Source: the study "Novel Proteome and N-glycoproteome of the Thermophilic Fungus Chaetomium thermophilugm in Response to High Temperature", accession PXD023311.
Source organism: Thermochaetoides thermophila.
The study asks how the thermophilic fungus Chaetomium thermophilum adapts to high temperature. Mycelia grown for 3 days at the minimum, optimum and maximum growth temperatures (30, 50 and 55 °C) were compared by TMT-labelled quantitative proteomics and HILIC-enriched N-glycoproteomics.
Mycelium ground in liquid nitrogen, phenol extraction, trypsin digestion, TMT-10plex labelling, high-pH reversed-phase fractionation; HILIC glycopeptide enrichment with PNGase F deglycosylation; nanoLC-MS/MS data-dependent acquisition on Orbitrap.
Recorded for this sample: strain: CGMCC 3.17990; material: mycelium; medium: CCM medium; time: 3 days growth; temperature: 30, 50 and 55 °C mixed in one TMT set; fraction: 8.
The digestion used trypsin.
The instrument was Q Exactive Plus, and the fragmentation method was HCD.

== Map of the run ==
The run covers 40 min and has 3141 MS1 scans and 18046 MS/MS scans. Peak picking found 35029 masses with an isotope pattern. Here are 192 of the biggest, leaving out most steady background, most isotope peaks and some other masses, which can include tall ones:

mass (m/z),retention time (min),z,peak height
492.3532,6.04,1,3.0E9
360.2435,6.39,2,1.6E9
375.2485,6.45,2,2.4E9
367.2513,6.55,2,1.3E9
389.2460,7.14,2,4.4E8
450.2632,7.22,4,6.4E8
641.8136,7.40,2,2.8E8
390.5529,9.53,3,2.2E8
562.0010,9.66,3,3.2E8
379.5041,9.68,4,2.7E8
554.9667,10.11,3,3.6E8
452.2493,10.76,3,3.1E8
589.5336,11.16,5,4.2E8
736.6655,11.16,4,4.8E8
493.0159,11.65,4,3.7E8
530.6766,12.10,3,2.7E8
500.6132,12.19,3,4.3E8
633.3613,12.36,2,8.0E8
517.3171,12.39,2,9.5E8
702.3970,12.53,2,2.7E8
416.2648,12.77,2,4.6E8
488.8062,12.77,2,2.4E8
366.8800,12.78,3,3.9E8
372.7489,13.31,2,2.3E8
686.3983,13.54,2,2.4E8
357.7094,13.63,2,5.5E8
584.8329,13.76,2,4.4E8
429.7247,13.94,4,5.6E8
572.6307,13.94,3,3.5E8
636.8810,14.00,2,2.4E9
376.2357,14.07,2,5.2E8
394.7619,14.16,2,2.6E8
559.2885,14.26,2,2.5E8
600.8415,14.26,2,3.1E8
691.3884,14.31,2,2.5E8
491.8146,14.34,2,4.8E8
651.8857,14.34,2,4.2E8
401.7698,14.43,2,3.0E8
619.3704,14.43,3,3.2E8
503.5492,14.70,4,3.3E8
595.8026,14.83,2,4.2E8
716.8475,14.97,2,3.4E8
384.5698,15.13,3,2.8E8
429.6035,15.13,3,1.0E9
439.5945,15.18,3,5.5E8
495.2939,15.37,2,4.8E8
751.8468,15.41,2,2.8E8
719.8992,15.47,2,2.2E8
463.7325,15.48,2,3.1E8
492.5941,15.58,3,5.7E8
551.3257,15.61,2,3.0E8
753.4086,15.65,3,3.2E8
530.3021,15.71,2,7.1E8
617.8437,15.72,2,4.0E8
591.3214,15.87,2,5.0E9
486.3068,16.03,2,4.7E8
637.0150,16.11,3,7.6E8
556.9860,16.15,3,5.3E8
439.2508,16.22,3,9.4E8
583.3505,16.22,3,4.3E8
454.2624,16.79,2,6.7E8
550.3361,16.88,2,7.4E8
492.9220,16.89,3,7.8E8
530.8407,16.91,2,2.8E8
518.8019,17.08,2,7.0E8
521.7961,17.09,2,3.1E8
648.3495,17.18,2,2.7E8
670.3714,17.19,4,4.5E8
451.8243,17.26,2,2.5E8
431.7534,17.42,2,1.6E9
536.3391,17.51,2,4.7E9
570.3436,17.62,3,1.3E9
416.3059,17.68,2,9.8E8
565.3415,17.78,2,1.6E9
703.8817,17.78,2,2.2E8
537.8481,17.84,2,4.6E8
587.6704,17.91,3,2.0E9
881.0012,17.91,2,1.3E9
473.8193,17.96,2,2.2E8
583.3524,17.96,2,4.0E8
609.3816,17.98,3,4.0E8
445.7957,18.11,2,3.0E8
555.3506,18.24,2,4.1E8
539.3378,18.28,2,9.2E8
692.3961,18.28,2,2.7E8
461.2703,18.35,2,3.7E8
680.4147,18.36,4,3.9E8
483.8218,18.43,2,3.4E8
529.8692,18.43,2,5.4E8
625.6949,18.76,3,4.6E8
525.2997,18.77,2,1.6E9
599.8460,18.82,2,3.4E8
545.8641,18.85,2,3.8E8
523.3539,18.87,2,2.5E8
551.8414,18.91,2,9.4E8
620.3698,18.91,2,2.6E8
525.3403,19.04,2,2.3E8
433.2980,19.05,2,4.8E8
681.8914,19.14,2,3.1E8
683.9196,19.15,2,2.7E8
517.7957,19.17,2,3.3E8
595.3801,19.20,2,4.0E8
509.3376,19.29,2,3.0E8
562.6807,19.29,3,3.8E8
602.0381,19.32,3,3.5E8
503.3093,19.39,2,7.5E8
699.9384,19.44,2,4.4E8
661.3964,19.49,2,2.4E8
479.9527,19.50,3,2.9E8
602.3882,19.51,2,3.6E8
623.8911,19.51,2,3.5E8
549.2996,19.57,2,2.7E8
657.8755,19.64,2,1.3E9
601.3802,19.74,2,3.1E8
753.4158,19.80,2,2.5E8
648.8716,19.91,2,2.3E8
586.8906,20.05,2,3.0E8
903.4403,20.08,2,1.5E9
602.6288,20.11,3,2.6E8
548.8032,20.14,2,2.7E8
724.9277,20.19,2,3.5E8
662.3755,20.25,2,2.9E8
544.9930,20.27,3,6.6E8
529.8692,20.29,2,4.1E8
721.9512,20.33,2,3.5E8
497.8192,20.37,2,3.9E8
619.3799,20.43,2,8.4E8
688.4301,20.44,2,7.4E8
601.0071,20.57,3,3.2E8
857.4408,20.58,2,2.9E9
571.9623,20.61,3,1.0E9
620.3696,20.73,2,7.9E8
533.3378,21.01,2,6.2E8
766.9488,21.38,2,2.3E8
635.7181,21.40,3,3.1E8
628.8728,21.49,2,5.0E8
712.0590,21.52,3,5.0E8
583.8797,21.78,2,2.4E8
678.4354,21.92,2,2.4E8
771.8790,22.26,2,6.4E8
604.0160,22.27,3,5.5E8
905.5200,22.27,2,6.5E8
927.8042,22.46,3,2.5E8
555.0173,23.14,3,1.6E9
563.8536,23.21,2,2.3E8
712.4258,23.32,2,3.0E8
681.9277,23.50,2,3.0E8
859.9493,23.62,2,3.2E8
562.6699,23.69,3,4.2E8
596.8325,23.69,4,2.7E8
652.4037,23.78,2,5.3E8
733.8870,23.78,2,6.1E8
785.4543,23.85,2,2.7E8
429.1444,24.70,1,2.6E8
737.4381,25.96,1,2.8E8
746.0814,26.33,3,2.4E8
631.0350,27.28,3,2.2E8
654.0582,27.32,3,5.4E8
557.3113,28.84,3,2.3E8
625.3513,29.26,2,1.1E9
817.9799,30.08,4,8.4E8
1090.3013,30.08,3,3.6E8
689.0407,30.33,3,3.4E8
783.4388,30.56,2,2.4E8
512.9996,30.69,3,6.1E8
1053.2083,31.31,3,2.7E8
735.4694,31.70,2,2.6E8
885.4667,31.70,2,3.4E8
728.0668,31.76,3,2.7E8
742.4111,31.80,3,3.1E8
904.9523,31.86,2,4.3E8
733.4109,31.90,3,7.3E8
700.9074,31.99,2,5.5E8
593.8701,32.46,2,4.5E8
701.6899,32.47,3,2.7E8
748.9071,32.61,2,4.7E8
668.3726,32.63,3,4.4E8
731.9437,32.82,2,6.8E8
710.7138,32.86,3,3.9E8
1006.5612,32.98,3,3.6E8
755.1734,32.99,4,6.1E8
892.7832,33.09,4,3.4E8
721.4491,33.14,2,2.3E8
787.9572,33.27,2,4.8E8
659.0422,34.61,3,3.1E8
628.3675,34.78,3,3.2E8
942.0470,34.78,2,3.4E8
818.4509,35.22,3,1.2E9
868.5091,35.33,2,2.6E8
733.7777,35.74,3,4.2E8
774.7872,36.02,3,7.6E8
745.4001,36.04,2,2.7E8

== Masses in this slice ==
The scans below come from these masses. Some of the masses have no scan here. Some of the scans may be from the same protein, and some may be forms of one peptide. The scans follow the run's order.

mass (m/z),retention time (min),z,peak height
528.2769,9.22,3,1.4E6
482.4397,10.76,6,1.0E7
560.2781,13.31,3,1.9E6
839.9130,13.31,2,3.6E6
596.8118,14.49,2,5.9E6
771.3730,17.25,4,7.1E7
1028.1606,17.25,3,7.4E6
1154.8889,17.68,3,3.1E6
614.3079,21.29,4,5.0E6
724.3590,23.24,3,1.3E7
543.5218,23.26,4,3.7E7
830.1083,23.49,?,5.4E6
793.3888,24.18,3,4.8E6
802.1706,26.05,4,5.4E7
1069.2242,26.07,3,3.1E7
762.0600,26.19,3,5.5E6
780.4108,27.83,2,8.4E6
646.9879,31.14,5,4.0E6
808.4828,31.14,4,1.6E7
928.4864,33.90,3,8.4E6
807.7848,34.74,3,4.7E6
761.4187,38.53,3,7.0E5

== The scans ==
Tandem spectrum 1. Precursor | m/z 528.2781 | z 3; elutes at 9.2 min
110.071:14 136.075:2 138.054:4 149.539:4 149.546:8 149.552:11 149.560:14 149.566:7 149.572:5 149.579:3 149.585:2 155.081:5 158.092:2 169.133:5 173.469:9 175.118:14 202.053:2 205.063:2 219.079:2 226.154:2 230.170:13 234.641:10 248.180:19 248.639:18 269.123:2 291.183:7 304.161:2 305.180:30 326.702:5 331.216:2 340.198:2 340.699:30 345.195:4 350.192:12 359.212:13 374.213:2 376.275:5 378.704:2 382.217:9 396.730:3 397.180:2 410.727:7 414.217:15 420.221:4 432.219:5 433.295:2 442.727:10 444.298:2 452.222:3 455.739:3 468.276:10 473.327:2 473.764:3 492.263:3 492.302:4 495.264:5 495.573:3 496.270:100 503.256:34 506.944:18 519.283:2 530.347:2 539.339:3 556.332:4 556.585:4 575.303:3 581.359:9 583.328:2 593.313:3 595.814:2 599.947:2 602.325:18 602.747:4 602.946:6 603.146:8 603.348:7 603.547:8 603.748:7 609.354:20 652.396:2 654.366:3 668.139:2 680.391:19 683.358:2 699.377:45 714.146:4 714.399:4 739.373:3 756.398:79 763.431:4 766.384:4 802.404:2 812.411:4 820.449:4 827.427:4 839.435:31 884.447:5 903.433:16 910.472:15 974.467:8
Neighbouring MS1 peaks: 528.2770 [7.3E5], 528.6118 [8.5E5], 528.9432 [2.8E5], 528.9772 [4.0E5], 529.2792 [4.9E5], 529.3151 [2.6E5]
Rank 1: (+229.16)-EHLAM(+15.99)GPVAQER
Conf.: 99%
Alternatives: none found
Peak annotations: 110.071 is immonium H | 155.081 is int GP | 158.092 is y1-NH3 | 175.118 is y1 | 205.063 is int M(+15.99)G | 219.079 is int AM(+15.99) | 230.170 is cleaved tag | 248.639 is b2++ | 304.161 is y2 | 305.180 is b3++ | 331.216 is a1 | 340.699 is b4++ | 350.192 is y6++ | 359.212 is b1 | 378.704 is y7++ | 414.217 is b5++ | 420.221 is y8-CH4SO++ | 432.219 is y3 | 442.727 is b6++ | 452.222 is y8++ | 468.276 is a2 | 496.270 is b2 | 503.256 is y4 | 506.944 is prec-CH4SO+++ | 581.359 is a3 | 602.325 is y5 | 609.354 is b3 | 652.396 is a4 | 680.391 is b4 | 699.377 is y6 | 739.373 is y7-NH3 | 756.398 is y7 | 763.431 is b5-CH4SO | 820.449 is b6-CH4SO | 827.427 is b5 | 839.435 is y8-CH4SO | 884.447 is b6 | 903.433 is y8 | 910.472 is y9-CH4SO | 974.467 is y9

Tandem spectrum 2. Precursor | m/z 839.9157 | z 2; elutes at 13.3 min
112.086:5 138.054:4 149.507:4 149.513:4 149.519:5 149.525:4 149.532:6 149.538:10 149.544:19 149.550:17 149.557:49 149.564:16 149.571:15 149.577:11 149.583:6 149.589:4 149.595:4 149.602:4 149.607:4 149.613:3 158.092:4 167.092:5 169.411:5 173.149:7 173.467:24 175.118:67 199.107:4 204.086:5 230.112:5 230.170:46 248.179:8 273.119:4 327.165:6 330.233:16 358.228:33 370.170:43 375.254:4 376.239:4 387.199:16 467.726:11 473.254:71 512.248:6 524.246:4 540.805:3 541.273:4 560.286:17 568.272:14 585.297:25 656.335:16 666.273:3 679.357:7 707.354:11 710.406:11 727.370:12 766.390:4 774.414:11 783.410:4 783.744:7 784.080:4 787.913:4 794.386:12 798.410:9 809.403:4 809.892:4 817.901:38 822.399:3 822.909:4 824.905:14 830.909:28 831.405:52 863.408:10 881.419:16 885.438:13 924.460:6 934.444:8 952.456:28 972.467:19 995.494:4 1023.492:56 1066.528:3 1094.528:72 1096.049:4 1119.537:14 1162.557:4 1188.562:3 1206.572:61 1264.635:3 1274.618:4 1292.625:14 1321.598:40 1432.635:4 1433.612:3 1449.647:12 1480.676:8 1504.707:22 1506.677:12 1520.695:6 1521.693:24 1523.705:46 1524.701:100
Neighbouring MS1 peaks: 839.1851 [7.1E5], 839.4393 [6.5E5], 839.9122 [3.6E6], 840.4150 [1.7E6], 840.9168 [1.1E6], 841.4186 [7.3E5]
Rank 1: (+229.16)-QDSFSSAAAPTPDR
Conf.: 99%
Alternatives: none found
Peak annotations: 112.086 is immonium R-NH3 | 158.092 is y1-NH3 | 175.118 is y1 | 199.107 is int PT | 230.112 is int SAA | 230.170 is cleaved tag | 273.119 is y2-NH3 | 330.233 is a1 | 358.228 is b1 | 370.170 is y3-NH3 | 387.199 is y3 | 473.254 is b2 | 560.286 is b3 | 568.272 is y5-NH3 | 585.297 is y5 | 656.335 is y6 | 679.357 is a4 | 707.354 is b4 | 727.370 is y7 | 766.390 is a5 | 794.386 is b5 | 798.410 is y8 | 830.909 is prec-H2O++ | 831.405 is prec-NH3++ | 863.408 is b6-H2O | 881.419 is b6 | 885.438 is y9 | 924.460 is a7 | 934.444 is b7-H2O | 952.456 is b7 | 972.467 is y10 | 995.494 is a8 | 1023.492 is b8 | 1066.528 is a9 | 1094.528 is b9 | 1119.537 is y11 | 1188.562 is y12-H2O | 1206.572 is y12 | 1264.635 is a11 | 1274.618 is b11-H2O | 1292.625 is b11 | 1321.598 is y13 | 1504.707 is b13

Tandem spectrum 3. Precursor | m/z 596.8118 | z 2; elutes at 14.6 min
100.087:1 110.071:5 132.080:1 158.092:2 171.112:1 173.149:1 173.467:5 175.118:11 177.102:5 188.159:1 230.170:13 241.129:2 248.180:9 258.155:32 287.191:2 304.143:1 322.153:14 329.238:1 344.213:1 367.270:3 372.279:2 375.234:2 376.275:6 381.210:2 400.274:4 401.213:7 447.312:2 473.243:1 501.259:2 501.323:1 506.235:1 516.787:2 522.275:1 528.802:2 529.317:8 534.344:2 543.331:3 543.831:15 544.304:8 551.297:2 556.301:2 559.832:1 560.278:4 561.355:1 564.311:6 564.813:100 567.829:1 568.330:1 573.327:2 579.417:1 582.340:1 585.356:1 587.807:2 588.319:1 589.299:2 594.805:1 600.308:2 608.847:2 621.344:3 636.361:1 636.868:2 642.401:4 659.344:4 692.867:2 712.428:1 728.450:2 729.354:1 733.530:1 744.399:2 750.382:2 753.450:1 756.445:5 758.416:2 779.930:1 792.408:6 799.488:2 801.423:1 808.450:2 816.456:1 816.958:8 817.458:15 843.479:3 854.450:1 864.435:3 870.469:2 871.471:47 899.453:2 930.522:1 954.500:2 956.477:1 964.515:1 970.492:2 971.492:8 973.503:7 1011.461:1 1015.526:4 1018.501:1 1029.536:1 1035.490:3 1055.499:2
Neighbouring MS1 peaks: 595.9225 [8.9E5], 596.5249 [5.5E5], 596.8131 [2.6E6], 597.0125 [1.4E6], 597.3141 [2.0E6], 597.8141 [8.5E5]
Rank 1: (+229.16)-GIELNDM(+15.99)R
Conf.: 99%
Alternatives: none found
Peak annotations: 158.092 is y1-NH3 | 175.118 is y1 | 230.170 is cleaved tag | 258.155 is y2-CH4SO | 287.191 is b1 | 304.143 is y2-H2O | 322.153 is y2 | 372.279 is a2 | 400.274 is b2 | 501.323 is a3 | 529.317 is b3 | 564.813 is prec-CH4SO++ | 587.807 is prec-H2O++ | 600.308 is y5-CH4SO | 642.401 is b4 | 728.450 is a5 | 729.354 is y6-CH4SO | 756.445 is b5 | 843.479 is a6 | 854.450 is b6-NH3 | 871.471 is b6 | 1018.501 is b7

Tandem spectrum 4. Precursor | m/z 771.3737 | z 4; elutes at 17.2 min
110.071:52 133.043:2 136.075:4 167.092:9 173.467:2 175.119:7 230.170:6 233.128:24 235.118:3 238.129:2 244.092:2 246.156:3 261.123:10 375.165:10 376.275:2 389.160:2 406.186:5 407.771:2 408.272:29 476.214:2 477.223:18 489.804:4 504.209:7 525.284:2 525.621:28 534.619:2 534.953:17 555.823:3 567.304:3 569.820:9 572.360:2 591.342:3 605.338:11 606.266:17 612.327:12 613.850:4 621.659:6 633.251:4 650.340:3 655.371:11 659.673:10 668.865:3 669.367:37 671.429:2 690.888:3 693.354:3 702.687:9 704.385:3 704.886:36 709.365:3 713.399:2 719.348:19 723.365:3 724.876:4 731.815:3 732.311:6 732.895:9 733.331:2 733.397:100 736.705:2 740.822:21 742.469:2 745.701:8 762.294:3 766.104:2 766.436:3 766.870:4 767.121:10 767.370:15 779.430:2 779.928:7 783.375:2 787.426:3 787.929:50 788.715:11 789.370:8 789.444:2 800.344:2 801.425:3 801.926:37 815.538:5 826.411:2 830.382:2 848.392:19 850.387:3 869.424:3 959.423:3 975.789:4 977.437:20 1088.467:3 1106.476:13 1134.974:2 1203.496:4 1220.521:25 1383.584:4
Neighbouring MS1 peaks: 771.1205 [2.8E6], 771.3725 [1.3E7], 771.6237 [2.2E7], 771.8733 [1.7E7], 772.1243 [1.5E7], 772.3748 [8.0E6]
Rank 1: (+229.16)-LK(+229.16)DYC(+57.02)AQAGHPYNEEELEAC(+57.02)AR
Conf.: 99%
Alternatives: none found
Peak annotations: 110.071 is immonium H | 133.043 is immonium C(cam) | 136.075 is immonium Y | 175.119 is y1 | 230.170 is cleaved tag | 233.128 is int PY-CO | 235.118 is int HP | 244.092 is int NE | 246.156 is y2 | 261.123 is int PY | 375.165 is int PYN | 389.160 is y3-NH3 | 406.186 is y3 | 408.272 is b3++ | 477.223 is y4 | 489.804 is b4++ | 504.209 is int PYNE | 534.953 is b10+++ | 567.304 is b11+++ | 569.820 is b5++ | 605.338 is b6++ | 606.266 is y5 | 621.659 is b12+++ | 633.251 is int PYNEE | 659.673 is b13+++ | 669.367 is b7++ | 702.687 is b14+++ | 704.886 is b8++ | 719.348 is y6 | 724.876 is b9-NH3++ | 731.815 is y12-H2O++ | 732.311 is y12-NH3++ | 733.397 is b9++ | 740.822 is y12++ | 745.701 is b15+++ | 762.294 is int PYNEEE | 766.870 is prec-H2O++++ | 767.121 is prec-NH3++++ | 767.370 is prec-NH3++++ isotope | 788.715 is b16+++ | 800.344 is y13-H2O++ | 801.926 is b10++ | 815.538 is b3 | 826.411 is b17+++ | 830.382 is y7-H2O | 848.392 is y7 | 869.424 is b18+++ | 959.423 is y8-H2O | 977.437 is y8 | 1088.467 is y9-H2O | 1106.476 is y9 | 1203.496 is y10-NH3 | 1220.521 is y10 | 1383.584 is y11

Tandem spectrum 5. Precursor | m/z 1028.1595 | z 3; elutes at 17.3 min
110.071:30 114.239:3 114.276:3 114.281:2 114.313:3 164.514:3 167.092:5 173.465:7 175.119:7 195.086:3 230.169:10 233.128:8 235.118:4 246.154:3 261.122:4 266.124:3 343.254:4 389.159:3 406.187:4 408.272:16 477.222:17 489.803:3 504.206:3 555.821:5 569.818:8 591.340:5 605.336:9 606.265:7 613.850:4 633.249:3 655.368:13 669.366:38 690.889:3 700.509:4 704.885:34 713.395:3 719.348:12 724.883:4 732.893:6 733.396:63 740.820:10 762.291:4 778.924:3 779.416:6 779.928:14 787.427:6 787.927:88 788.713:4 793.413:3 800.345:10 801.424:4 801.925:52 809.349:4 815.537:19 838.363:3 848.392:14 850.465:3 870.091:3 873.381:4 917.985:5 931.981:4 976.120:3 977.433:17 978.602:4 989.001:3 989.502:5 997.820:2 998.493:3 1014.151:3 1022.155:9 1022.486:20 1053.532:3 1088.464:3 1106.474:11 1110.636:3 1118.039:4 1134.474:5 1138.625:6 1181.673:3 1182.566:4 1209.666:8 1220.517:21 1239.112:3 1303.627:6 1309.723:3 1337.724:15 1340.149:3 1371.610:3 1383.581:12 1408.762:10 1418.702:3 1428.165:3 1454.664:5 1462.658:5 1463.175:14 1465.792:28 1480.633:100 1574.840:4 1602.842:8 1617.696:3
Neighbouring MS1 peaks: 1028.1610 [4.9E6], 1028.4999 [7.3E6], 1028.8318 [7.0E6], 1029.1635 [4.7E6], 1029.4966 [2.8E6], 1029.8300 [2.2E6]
The same neutral mass as scan 4, at another charge and at about the same time. Shared peaks include scan 4's y5, y6, y7, y8, y9, y10, y11 and y12++.
Rank 1: (+229.16)-LK(+229.16)DYC(+57.02)AQAGHPYNEEELEAC(+57.02)AR
Conf.: 99%
Alternatives: none found
Peak annotations: 110.071 is immonium H | 167.092 is int GH-CO | 175.119 is y1 | 195.086 is int GH | 230.169 is cleaved tag | 233.128 is int PY-CO | 235.118 is int HP | 246.154 is y2 | 261.122 is int PY | 266.124 is int AGH | 343.254 is b1 | 389.159 is y3-NH3 | 406.187 is y3 | 408.272 is b3++ | 477.222 is y4 | 489.803 is b4++ | 504.206 is int PYNE | 569.818 is b5++ | 605.336 is b6++ | 606.265 is y5 | 633.249 is int PYNEE | 669.366 is b7++ | 700.509 is b2 | 704.885 is b8++ | 719.348 is y6 | 724.883 is b9-NH3++ | 733.396 is b9++ | 740.820 is y12++ | 762.291 is int PYNEEE | 793.413 is b10-NH3++ | 800.345 is y13-H2O++ | 801.925 is b10++ | 809.349 is y13++ | 815.537 is b3 | 848.392 is y7 | 873.381 is y15++ | 931.981 is b12++ | 977.433 is y8 | 978.602 is b4 | 989.001 is b13++ | 989.502 is b13++ isotope | 1022.155 is prec-H2O+++ | 1022.486 is prec-NH3+++ | 1053.532 is b14++ | 1088.464 is y9-H2O | 1106.474 is y9 | 1110.636 is a5 | 1118.039 is b15++ | 1134.474 is y19++ | 1138.625 is b5 | 1181.673 is a6 | 1182.566 is b16++ | 1209.666 is b6 | 1220.517 is y10 | 1239.112 is b17++ | 1303.627 is b18++ | 1309.723 is a7 | 1337.724 is b7 | 1383.581 is y11 | 1408.762 is b8 | 1465.792 is b9 | 1480.633 is y12 | 1574.840 is a10 | 1602.842 is b10 | 1617.696 is y13

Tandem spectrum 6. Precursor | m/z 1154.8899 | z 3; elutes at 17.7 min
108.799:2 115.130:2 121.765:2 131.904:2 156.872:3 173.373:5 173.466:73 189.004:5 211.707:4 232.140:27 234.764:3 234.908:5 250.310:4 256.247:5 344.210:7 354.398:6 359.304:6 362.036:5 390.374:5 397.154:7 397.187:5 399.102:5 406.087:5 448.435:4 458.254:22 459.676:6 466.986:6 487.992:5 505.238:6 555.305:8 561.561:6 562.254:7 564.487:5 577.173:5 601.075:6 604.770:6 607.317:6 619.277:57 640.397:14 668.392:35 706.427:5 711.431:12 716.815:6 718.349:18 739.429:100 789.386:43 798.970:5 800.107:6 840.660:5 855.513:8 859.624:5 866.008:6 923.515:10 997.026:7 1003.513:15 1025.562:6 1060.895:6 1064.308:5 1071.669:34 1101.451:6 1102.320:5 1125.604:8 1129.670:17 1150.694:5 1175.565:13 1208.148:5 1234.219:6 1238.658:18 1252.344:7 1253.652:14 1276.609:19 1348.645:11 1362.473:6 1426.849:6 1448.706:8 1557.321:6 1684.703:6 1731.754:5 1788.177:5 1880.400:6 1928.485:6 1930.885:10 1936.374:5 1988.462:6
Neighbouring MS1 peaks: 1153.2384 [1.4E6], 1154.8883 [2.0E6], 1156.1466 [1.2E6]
Rank 1: (+229.16)-NNPLAPSTTQSGQQSDGTTATGDTIAVGGSADGR with an M+1 precursor
Conf.: 98%
Alternatives: none found
Peak annotations: 232.140 is y2 | 344.210 is b1 | 458.254 is b2 | 505.238 is y5 | 555.305 is b3 | 562.254 is y6 | 619.277 is y7 | 640.397 is a4 | 668.392 is b4 | 711.431 is a5 | 718.349 is y8 | 739.429 is b5 | 789.386 is y9 | 923.515 is b7 | 1003.513 is y11 | 1125.604 is b9 | 1175.565 is y13 | 1253.652 is b10 | 1276.609 is y14 | 1448.706 is y16

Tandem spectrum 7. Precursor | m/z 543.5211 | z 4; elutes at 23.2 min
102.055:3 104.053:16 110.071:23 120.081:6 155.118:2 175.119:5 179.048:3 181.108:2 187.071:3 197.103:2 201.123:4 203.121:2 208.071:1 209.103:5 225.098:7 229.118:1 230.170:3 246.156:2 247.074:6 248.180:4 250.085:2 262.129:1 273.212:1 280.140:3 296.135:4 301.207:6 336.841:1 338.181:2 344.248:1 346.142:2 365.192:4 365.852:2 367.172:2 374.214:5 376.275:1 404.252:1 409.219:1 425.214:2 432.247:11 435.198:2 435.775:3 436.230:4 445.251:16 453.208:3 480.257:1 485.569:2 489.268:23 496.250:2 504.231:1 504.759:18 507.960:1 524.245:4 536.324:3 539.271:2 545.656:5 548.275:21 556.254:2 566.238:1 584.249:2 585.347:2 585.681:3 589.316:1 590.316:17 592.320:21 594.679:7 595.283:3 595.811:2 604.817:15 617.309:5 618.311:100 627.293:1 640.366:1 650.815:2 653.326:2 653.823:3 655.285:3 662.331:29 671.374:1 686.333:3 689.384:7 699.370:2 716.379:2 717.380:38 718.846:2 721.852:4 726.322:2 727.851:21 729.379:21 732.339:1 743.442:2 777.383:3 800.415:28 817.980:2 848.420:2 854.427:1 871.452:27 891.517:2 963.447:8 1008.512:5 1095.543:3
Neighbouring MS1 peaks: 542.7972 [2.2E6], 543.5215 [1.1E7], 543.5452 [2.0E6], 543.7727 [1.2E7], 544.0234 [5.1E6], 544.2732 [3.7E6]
Rank 1: (+229.16)-AMGEVMDLSHAAHFAQAR
Conf.: 99%
Alternatives: none found
Peak annotations: 102.055 is immonium E | 104.053 is immonium M | 110.071 is immonium H | 120.081 is immonium F | 175.119 is y1 | 181.108 is int HA-CO | 187.071 is int GE | 197.103 is int SH-CO | 201.123 is int LS | 209.103 is int HA | 225.098 is int SH | 229.118 is int EV | 230.170 is cleaved tag | 246.156 is y2 | 247.074 is int MD | 273.212 is a1 | 280.140 is int HAA | 296.135 is int SHA | 301.207 is b1 | 336.841 is y9+++ | 338.181 is int LSH | 346.142 is int VMD | 365.192 is y6++ | 365.852 is y10+++ | 367.172 is int SHAA | 374.214 is y3 | 404.252 is a2 | 409.219 is int LSHA | 432.247 is b2 | 436.230 is y8++ | 445.251 is y4 | 453.208 is int DLSH | 485.569 is y13+++ | 489.268 is b3 | 496.250 is y9-NH3++ | 504.759 is y9++ | 539.271 is prec-NH3++++ | 548.275 is y10++ | 590.316 is a4 | 592.320 is y5 | 595.811 is y11-H2O++ | 604.817 is y11++ | 618.311 is b4 | 650.815 is b10++ | 653.326 is y12-H2O++ | 653.823 is y12-NH3++ | 662.331 is y12++ | 686.333 is b11++ | 689.384 is a5 | 699.370 is b5-H2O | 717.380 is b5 | 718.846 is y13-H2O++ | 721.852 is b12++ | 727.851 is y13++ | 729.379 is y6 | 777.383 is y14++ | 800.415 is y7 | 848.420 is b6 | 854.427 is y8-NH3 | 871.452 is y8 | 963.447 is b7 | 1008.512 is y9 | 1095.543 is y10

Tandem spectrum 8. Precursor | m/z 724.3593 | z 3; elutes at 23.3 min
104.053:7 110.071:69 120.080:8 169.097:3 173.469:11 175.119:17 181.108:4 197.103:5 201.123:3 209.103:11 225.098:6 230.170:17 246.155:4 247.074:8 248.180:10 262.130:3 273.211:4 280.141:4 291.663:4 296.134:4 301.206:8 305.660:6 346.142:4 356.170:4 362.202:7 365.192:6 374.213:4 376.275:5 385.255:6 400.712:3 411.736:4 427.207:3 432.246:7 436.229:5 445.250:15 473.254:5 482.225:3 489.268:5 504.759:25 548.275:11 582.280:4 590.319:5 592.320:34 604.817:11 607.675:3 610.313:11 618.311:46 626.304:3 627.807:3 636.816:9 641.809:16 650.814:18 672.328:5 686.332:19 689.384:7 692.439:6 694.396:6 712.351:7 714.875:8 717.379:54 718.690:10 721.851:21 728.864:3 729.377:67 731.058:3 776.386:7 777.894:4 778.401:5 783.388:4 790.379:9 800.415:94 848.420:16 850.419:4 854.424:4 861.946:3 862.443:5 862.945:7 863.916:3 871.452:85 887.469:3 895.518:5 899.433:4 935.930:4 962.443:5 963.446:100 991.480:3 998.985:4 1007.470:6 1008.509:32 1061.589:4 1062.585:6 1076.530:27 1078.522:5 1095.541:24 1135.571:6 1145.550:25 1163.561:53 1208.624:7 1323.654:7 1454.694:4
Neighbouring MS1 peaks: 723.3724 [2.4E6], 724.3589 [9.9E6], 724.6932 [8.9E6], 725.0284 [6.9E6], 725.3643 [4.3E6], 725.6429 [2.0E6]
Same neutral mass as scan 7, at another charge and at about the same time. Recurring here: scan 7's y7, y8, y8++, y9, y9++, y10, y10++ and y11++.
Rank 1: (+229.16)-AMGEVMDLSHAAHFAQAR
Conf.: 99%
Alternatives: none found
Peak annotations: 104.053 is immonium M | 110.071 is immonium H | 120.080 is immonium F | 175.119 is y1 | 181.108 is int HA-CO | 197.103 is int SH-CO | 201.123 is int LS | 209.103 is int HA | 225.098 is int SH | 230.170 is cleaved tag | 246.155 is y2 | 247.074 is int MD | 273.211 is a1 | 280.141 is int HAA | 296.134 is int SHA | 301.206 is b1 | 346.142 is int VMD | 356.170 is int AHF | 365.192 is y6++ | 374.213 is y3 | 400.712 is y7++ | 427.207 is int AAHF | 432.246 is b2 | 436.229 is y8++ | 445.250 is y4 | 489.268 is b3 | 504.759 is y9++ | 548.275 is y10++ | 590.319 is a4 | 592.320 is y5 | 604.817 is y11++ | 618.311 is b4 | 641.809 is b10-H2O++ | 650.814 is b10++ | 686.332 is b11++ | 689.384 is a5 | 712.351 is y6-NH3 | 717.379 is b5 | 718.690 is prec-NH3+++ | 721.851 is b12++ | 729.377 is y6 | 783.388 is y7-NH3 | 790.379 is b13++ | 800.415 is y7 | 848.420 is b6 | 854.424 is y8-NH3 | 863.916 is b14++ | 871.452 is y8 | 899.433 is b15++ | 935.930 is y17++ | 963.446 is b7 | 991.480 is y9-NH3 | 998.985 is b17++ | 1008.509 is y9 | 1076.530 is b8 | 1078.522 is y10-NH3 | 1095.541 is y10 | 1135.571 is a9 | 1145.550 is b9-H2O | 1163.561 is b9 | 1208.624 is y11 | 1323.654 is y12 | 1454.694 is y13

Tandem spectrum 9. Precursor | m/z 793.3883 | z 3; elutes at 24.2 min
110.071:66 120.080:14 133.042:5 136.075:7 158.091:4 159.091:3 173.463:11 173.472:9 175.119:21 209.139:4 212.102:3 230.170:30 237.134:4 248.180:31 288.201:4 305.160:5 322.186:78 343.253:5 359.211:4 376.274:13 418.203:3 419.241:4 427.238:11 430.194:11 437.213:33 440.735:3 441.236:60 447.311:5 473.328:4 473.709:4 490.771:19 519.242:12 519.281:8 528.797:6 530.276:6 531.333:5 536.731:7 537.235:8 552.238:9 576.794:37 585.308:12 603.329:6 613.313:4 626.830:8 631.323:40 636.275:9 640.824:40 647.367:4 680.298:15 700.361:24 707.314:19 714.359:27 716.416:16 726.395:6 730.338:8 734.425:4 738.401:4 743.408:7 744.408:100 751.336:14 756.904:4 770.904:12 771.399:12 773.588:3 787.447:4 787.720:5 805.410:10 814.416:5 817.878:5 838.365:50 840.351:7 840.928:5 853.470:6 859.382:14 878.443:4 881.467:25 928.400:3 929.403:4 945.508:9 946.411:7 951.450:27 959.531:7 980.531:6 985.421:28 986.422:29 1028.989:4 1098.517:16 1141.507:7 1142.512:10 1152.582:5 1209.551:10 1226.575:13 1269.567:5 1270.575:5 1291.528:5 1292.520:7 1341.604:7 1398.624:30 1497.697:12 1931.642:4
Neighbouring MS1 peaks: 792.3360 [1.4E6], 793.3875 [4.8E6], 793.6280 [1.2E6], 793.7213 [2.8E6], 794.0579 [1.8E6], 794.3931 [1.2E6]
Rank 1: unknown
Seems to contain ions of: (+229.16)-EC(+57.02)PNESC(+57.02)GAGVFMASMQDR (3+, m/z 792.34): 175.119 is y1 | 418.203 is y3 | 519.242 is b2 | 636.275 is y5 | 707.314 is y6 | 730.338 is b4 | 859.382 is b5 | 946.411 is b6 | 985.421 is y8 | 1141.507 is y10 | 1269.567 is y12 | 1291.528 is b10

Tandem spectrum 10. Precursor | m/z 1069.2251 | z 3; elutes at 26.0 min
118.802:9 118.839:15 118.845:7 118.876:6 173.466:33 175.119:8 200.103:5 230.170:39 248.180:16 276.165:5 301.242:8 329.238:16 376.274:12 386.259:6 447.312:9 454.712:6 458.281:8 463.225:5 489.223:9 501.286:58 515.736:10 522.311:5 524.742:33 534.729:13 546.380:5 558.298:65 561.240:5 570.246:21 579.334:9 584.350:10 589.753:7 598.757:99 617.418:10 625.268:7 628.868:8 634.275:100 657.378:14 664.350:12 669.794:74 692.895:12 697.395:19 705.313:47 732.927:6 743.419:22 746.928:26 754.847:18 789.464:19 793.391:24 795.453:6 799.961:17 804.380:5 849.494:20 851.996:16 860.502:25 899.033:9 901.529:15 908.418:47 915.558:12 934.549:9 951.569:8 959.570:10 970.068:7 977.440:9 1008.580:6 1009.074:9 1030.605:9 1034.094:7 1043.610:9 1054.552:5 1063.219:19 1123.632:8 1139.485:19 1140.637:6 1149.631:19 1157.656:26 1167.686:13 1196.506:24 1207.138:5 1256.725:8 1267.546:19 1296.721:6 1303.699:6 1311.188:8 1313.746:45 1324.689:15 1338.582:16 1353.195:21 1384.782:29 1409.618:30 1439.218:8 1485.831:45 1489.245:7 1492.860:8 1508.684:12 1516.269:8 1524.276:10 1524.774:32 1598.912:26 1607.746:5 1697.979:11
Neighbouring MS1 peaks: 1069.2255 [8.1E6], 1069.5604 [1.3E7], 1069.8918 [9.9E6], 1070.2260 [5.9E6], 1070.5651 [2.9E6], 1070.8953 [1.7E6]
Rank 1: (+229.16)-VGDYEDC(+57.02)AGAAAVVITAGVNQK(+229.16)PGQTR
Conf.: 99%
Alternatives: none found
Peak annotations: 175.119 is y1 | 200.103 is int AGA | 230.170 is cleaved tag | 276.165 is y2 | 301.242 is a1 | 329.238 is b1 | 386.259 is b2 | 458.281 is y6++ | 501.286 is b3 | 522.311 is y7++ | 558.298 is y5 | 579.334 is y8++ | 628.868 is y9++ | 657.378 is y10++ | 664.350 is b4 | 692.895 is y11++ | 743.419 is y12++ | 793.391 is b5 | 799.961 is y13++ | 849.494 is y14++ | 899.033 is y15++ | 908.418 is b6 | 915.558 is y6 | 934.549 is y16++ | 970.068 is y17++ | 1034.094 is y19++ | 1043.610 is y7 | 1063.219 is prec-H2O+++ | 1139.485 is b8 | 1140.637 is y8-NH3 | 1149.631 is y21++ | 1157.656 is y8 | 1196.506 is b9 | 1207.138 is y22++ | 1256.725 is y9 | 1267.546 is b10 | 1296.721 is y10-NH3 | 1313.746 is y10 | 1324.689 is b22++ | 1338.582 is b11 | 1353.195 is y24++ | 1384.782 is y11 | 1409.618 is b12 | 1439.218 is y26++ | 1485.831 is y12 | 1508.684 is b13 | 1516.269 is b26++ | 1598.912 is y13 | 1607.746 is b14 | 1697.979 is y14

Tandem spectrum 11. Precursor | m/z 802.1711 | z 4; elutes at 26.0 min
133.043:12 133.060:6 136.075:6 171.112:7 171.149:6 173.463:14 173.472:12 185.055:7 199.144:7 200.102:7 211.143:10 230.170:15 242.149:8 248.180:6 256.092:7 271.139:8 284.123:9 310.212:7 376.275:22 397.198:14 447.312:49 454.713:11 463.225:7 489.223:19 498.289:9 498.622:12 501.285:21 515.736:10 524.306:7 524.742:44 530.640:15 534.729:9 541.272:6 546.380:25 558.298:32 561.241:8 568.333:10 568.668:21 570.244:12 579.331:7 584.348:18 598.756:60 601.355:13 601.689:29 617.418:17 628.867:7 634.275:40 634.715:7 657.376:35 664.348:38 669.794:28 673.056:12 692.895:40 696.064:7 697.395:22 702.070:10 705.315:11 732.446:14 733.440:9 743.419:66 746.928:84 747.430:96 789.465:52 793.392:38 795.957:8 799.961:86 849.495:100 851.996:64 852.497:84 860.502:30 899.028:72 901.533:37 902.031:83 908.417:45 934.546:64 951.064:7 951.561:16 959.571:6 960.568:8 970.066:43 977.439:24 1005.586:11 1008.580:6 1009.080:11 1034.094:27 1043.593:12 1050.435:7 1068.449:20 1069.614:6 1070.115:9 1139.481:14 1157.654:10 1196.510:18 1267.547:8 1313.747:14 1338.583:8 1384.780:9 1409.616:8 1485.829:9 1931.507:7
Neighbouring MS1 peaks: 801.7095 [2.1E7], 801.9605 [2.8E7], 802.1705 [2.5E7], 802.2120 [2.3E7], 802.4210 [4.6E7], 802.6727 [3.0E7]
Same neutral mass as scan 10, in a different charge state and at about the same time. The peaks in common include scan 10's y12, y12++, y13++, y14++, y15++, y16++, y17++ and y19++.
Rank 1: (+229.16)-VGDYEDC(+57.02)AGAAAVVITAGVNQK(+229.16)PGQTR
Conf.: 99%
Alternatives: none found
Peak annotations: 133.043 is immonium C(cam) | 136.075 is immonium Y | 200.102 is int AGA | 230.170 is cleaved tag | 242.149 is int AAV | 271.139 is y5-NH3++ | 501.285 is b3 | 541.272 is y5-NH3 | 558.298 is y5 | 579.331 is y8++ | 628.867 is y9++ | 657.376 is y10++ | 664.348 is b4 | 692.895 is y11++ | 743.419 is y12++ | 793.392 is b5 | 799.961 is y13++ | 849.495 is y14++ | 899.028 is y15++ | 908.417 is b6 | 934.546 is y16++ | 970.066 is y17++ | 1005.586 is y18++ | 1034.094 is y19++ | 1050.435 is b7-H2O | 1068.449 is b7 | 1069.614 is y20++ | 1070.115 is y20++ isotope | 1139.481 is b8 | 1157.654 is y8 | 1196.510 is b9 | 1267.547 is b10 | 1313.747 is y10 | 1338.583 is b11 | 1384.780 is y11 | 1409.616 is b12 | 1485.829 is y12

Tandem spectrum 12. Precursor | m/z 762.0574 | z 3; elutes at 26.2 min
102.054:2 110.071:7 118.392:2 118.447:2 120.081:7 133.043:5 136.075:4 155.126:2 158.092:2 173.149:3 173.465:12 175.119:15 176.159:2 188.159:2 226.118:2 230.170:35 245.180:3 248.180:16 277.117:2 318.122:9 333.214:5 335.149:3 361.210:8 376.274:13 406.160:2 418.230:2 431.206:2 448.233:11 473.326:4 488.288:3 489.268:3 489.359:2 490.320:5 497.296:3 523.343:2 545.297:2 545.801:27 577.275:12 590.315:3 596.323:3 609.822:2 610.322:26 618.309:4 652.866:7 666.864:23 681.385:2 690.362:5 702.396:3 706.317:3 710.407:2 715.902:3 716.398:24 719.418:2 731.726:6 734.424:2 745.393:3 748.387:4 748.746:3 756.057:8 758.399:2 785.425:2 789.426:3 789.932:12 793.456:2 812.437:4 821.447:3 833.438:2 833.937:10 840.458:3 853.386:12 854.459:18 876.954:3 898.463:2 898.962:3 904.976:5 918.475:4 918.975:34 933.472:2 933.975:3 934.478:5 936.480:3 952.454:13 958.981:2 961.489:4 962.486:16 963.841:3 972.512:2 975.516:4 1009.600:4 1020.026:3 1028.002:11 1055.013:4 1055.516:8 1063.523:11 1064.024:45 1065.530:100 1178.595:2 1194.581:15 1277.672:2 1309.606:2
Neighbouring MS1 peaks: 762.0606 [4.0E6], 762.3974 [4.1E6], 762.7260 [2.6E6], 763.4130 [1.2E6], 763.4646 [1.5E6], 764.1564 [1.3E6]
Rank 1: (+229.16)-MGAEK(+229.16)DEIVFEEIC(+57.02)R
Conf.: 99%
Alternatives: none found
Peak annotations: 102.054 is immonium E | 120.081 is immonium F | 133.043 is immonium C(cam) | 158.092 is y1-NH3 | 175.119 is y1 | 230.170 is cleaved tag | 277.117 is int FE | 318.122 is y2-NH3 | 333.214 is a1 | 335.149 is y2 | 361.210 is b1 | 406.160 is int FEE | 418.230 is b2 | 431.206 is y3-NH3 | 448.233 is y3 | 488.288 is b5++ | 489.268 is b3 | 545.801 is b6++ | 577.275 is y4 | 590.315 is a4 | 610.322 is b7++ | 618.309 is b4 | 666.864 is b8++ | 706.317 is y5 | 716.398 is b9++ | 756.057 is prec-H2O+++ | 789.932 is b10++ | 833.937 is y11++ | 853.386 is y6 | 854.459 is b11++ | 898.463 is y12++ | 898.962 is y12++ isotope | 918.975 is b12++ | 933.975 is y13++ | 934.478 is y13++ isotope | 952.454 is y7 | 962.486 is y14++ | 975.516 is b13++ | 1065.530 is y8 | 1194.581 is y9 | 1309.606 is y10

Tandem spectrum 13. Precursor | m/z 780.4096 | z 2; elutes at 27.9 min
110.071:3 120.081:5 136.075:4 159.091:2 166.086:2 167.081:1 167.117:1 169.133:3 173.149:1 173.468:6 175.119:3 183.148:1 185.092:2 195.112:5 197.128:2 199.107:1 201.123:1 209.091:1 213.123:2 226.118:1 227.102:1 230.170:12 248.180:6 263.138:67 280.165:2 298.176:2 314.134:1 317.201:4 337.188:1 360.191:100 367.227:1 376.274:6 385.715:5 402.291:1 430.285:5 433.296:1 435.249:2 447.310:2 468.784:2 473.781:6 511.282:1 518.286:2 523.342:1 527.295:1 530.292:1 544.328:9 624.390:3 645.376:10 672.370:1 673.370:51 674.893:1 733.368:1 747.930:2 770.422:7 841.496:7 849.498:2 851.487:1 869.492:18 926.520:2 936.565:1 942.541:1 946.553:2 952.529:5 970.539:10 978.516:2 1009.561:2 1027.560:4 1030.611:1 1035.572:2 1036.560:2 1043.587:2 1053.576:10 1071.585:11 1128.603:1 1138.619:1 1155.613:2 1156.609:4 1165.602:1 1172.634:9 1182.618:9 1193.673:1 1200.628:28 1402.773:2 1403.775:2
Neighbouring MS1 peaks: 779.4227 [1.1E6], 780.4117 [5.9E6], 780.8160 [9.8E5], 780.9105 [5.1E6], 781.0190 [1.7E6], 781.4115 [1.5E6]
Rank 1: (+229.16)-SLNEPVTTEPPF
Conf.: 99%
Alternatives: none found
Peak annotations: 120.081 is immonium F | 166.086 is y1 | 167.117 is int PP-CO | 169.133 is int PV-CO | 195.112 is int PP | 197.128 is int PV | 199.107 is int EP-CO | 201.123 is int VT | 209.091 is int EP-H2O | 227.102 is int EP | 230.170 is cleaved tag | 263.138 is y2 | 280.165 is int PVT-H2O | 298.176 is int PVT | 317.201 is b1 | 360.191 is y3 | 402.291 is a2 | 430.285 is b2 | 544.328 is b3 | 645.376 is a4 | 673.370 is b4 | 770.422 is b5 | 841.496 is a6 | 851.487 is b6-H2O | 869.492 is b6 | 942.541 is a7 | 952.529 is b7-H2O | 970.539 is b7 | 1043.587 is a8 | 1053.576 is b8-H2O | 1071.585 is b8 | 1172.634 is a9 | 1182.618 is b9-H2O | 1200.628 is b9

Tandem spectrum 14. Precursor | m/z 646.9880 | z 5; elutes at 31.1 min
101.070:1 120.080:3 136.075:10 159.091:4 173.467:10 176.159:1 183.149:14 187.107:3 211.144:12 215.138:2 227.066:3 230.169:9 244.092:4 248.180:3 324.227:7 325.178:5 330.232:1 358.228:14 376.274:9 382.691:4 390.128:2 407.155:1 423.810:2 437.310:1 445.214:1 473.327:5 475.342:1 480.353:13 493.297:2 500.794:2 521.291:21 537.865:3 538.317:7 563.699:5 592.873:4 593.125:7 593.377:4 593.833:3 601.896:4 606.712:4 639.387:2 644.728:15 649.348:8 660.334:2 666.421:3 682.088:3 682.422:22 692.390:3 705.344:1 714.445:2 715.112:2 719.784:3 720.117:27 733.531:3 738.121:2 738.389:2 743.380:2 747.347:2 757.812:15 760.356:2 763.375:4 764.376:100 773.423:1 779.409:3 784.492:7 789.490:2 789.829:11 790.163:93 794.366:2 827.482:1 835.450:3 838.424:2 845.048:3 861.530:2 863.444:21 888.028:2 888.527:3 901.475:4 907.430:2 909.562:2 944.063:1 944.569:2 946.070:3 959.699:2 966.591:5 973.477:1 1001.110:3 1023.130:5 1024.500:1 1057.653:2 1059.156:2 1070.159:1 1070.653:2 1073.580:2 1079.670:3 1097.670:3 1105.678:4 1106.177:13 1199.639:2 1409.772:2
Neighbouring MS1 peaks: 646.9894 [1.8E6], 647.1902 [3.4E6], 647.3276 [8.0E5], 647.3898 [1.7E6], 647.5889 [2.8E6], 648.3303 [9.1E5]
Rank 1: (+229.16)-GAYQDVPLLLNEK(+229.16)EQDLLK(+229.16)K(+229.16)
Conf.: 99%
Alternatives: none found
Peak annotations: 101.070 is immonium Q | 136.075 is immonium Y | 183.149 is int PL-CO | 211.144 is int PL | 230.169 is cleaved tag | 244.092 is int QD | 324.227 is int PLL | 330.232 is a2 | 358.228 is b2 | 376.274 is y1 | 407.155 is int YQD | 423.810 is y3++ | 437.310 is int PLLL | 480.353 is y4++ | 493.297 is a3 | 521.291 is b3 | 537.865 is y5++ | 563.699 is y8+++ | 593.377 is y6-NH3++ | 601.896 is y6++ | 606.712 is y9+++ | 644.728 is y10+++ | 649.348 is b4 | 666.421 is y7++ | 682.422 is y11+++ | 720.117 is y12+++ | 733.531 is y2 | 747.347 is b5-NH3 | 757.812 is y13+++ | 764.376 is b5 | 790.163 is y14+++ | 835.450 is a6 | 845.048 is y8++ | 861.530 is y16+++ | 863.444 is b6 | 909.562 is y9++ | 959.699 is y4 | 966.591 is y10++ | 1023.130 is y11++ | 1073.580 is b8 | 1079.670 is y12++

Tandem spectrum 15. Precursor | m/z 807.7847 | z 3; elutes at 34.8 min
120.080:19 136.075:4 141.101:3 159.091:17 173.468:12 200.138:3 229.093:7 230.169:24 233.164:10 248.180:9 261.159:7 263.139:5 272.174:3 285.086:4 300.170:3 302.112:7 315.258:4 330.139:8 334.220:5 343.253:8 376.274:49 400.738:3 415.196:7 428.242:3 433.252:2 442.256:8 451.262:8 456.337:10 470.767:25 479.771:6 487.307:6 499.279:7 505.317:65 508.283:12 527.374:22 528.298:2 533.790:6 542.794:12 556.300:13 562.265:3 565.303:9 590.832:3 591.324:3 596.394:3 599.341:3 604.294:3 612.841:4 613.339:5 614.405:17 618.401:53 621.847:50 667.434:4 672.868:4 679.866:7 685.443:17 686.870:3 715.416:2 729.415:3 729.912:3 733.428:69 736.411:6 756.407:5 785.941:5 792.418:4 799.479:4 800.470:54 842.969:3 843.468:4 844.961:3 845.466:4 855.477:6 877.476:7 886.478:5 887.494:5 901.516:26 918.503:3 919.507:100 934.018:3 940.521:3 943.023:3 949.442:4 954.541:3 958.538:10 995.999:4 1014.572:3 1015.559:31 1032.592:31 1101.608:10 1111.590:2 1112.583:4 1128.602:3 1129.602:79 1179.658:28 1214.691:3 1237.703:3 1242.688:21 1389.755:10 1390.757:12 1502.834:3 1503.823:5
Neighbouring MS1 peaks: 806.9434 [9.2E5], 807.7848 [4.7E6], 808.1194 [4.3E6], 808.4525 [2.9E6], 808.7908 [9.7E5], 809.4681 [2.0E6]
Rank 1: (+229.16)-ILASADTGGNIFIWDIEK(+229.16)
Conf.: 99%
Alternatives: none found
Peak annotations: 120.080 is immonium F | 159.091 is immonium W | 229.093 is int GGN | 230.169 is cleaved tag | 233.164 is int IF-CO | 261.159 is int IF | 272.174 is int IW-CO | 300.170 is int IW | 302.112 is int WD | 315.258 is a1 | 330.139 is int TGGN | 343.253 is b1 | 376.274 is y1 | 415.196 is int IWD | 456.337 is b2 | 487.307 is y2-H2O | 505.317 is y2 | 508.283 is y6-NH3++ | 527.374 is b3 | 562.265 is int FIWD | 596.394 is b4-H2O | 614.405 is b4 | 618.401 is y3 | 667.434 is b5-H2O | 685.443 is b5 | 715.416 is y4-H2O | 733.428 is y4 | 800.470 is b6 | 901.516 is b7 | 919.507 is y5 | 940.521 is b8-H2O | 958.538 is b8 | 1014.572 is y6-H2O | 1015.559 is b9 | 1032.592 is y6 | 1101.608 is a10 | 1111.590 is b10-H2O | 1112.583 is b10-NH3 | 1129.602 is b10 | 1179.658 is y7 | 1214.691 is a11 | 1242.688 is b11 | 1389.755 is b12 | 1390.757 is b12 isotope | 1502.834 is b13

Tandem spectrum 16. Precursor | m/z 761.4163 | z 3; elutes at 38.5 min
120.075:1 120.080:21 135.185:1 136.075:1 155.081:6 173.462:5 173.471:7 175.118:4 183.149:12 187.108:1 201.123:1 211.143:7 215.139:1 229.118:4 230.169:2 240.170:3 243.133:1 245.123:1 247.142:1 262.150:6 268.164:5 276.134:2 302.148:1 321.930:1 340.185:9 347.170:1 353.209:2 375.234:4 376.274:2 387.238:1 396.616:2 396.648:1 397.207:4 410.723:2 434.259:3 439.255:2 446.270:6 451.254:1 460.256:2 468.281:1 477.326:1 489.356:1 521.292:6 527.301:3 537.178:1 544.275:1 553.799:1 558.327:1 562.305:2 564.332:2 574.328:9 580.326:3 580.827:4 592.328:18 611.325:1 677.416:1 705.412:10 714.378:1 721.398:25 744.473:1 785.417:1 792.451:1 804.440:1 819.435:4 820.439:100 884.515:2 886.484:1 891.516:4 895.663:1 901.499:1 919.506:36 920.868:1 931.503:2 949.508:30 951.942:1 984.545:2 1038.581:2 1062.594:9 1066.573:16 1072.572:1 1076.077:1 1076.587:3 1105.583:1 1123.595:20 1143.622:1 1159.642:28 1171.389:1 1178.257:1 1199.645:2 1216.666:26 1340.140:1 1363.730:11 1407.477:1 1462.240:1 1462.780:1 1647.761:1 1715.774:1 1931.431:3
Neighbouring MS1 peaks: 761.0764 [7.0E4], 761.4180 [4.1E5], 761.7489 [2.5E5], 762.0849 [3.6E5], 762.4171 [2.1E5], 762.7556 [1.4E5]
Rank 1: (+229.16)-GFSALDVFGPLEVFQALSR
Conf.: 99%
Alternatives: none found
Peak annotations: 120.080 is immonium F | 155.081 is int GP | 175.118 is y1 | 183.149 is int PL-CO | 201.123 is int LS | 211.143 is int PL | 215.139 is int LE-CO | 229.118 is int LD | 230.169 is cleaved tag | 243.133 is int LE | 245.123 is y2-NH3 | 247.142 is int VF | 262.150 is y2 | 268.164 is int GPL | 276.134 is int FQ | 302.148 is int FGP | 340.185 is int PLE | 347.170 is int FQA | 375.234 is y3 | 397.207 is int GPLE | 434.259 is b2 | 439.255 is int PLEV | 446.270 is y4 | 460.256 is int FQAL | 521.292 is b3 | 564.332 is a4 | 574.328 is y5 | 580.326 is y10++ | 580.827 is y10++ isotope | 592.328 is b4 | 677.416 is a5 | 705.412 is b5 | 714.378 is int PLEVFQ | 721.398 is y6 | 820.439 is b6 | 891.516 is a7 | 901.499 is b7-H2O | 919.506 is b7 | 931.503 is y8-H2O | 949.508 is y8 | 1038.581 is a8 | 1062.594 is y9 | 1066.573 is b8 | 1105.583 is b9-H2O | 1123.595 is b9 | 1159.642 is y10 | 1199.645 is y11-NH3 | 1216.666 is y11 | 1363.730 is y12 | 1462.780 is b12

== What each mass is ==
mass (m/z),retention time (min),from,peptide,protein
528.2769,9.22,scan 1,(+229.16)-EHLAM(+15.99)GPVAQER,Calcium-transporting ATPase (G0SAN4)
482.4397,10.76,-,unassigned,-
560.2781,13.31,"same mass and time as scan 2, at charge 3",(+229.16)-QDSFSSAAAPTPDR,Calcium-transporting ATPase (G0SAN4)
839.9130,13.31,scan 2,(+229.16)-QDSFSSAAAPTPDR,Calcium-transporting ATPase (G0SAN4)
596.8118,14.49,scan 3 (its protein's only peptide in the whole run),(+229.16)-GIELNDM(+15.99)R,Large ribosomal subunit protein mL67 (G0S4G5) (rests on one peptide)
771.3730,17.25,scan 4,(+229.16)-LK(+229.16)DYC(+57.02)AQAGHPYNEEELEAC(+57.02)AR,L-lactate dehydrogenase (G0SC13)
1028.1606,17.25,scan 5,(+229.16)-LK(+229.16)DYC(+57.02)AQAGHPYNEEELEAC(+57.02)AR,L-lactate dehydrogenase (G0SC13)
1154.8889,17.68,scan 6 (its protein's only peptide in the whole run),(+229.16)-NNPLAPSTTQSGQQSDGTTATGDTIAVGGSADGR with an M+1 precursor,Transcription initiation factor TFIID subunit-like protein (G0SH10) (rests on one peptide)
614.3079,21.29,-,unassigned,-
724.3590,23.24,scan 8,(+229.16)-AMGEVMDLSHAAHFAQAR,L-lactate dehydrogenase (G0SC13)
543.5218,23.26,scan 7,(+229.16)-AMGEVMDLSHAAHFAQAR,L-lactate dehydrogenase (G0SC13)
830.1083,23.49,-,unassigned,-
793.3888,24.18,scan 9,unassigned,-
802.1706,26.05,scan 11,(+229.16)-VGDYEDC(+57.02)AGAAAVVITAGVNQK(+229.16)PGQTR,L-lactate dehydrogenase (G0SC13)
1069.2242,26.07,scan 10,(+229.16)-VGDYEDC(+57.02)AGAAAVVITAGVNQK(+229.16)PGQTR,L-lactate dehydrogenase (G0SC13)
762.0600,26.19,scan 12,(+229.16)-MGAEK(+229.16)DEIVFEEIC(+57.02)R,Calcium-transporting ATPase (G0SAN4)
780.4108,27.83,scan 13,(+229.16)-SLNEPVTTEPPF,Putative thij/pfpi family protein (G0RZ96)
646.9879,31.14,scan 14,(+229.16)-GAYQDVPLLLNEK(+229.16)EQDLLK(+229.16)K(+229.16),L-lactate dehydrogenase (G0SC13)
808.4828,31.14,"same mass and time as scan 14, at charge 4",(+229.16)-GAYQDVPLLLNEK(+229.16)EQDLLK(+229.16)K(+229.16),L-lactate dehydrogenase (G0SC13)
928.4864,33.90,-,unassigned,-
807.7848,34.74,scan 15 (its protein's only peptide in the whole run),(+229.16)-ILASADTGGNIFIWDIEK(+229.16),Transcription initiation factor TFIID subunit-like protein (G0SH10) (rests on one peptide)
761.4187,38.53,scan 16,(+229.16)-GFSALDVFGPLEVFQALSR,Putative thij/pfpi family protein (G0RZ96)

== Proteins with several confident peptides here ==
- Scans 1, 2 and 12: 3 peptides of Calcium-transporting ATPase (CTHT_0042900, G0SAN4, Chaetomium thermophilum). These scans cover residues 675-686, 786-800 and 1272-1285 of its 1431 residues.
- Scans 4, 5, 7, 8, 10, 11 and 14: 4 peptides of L-lactate dehydrogenase (CTHT_0055530, G0SC13, Chaetomium thermophilum). These scans cover residues 48-65, 68-94, 199-220 and 285-304 of its 316 residues.
- Scans 6 and 15: 2 peptides of Transcription initiation factor TFIID subunit-like protein (CTHT_0068280, G0SH10, Chaetomium thermophilum). These scans cover residues 595-612 and 662-695 of its 767 residues.
- Scans 13 and 16: 2 peptides of Putative thij/pfpi family protein (CTHT_0002180, G0RZ96, Chaetomium thermophilum). These scans cover residues 68-86 and 102-113 of its 305 residues.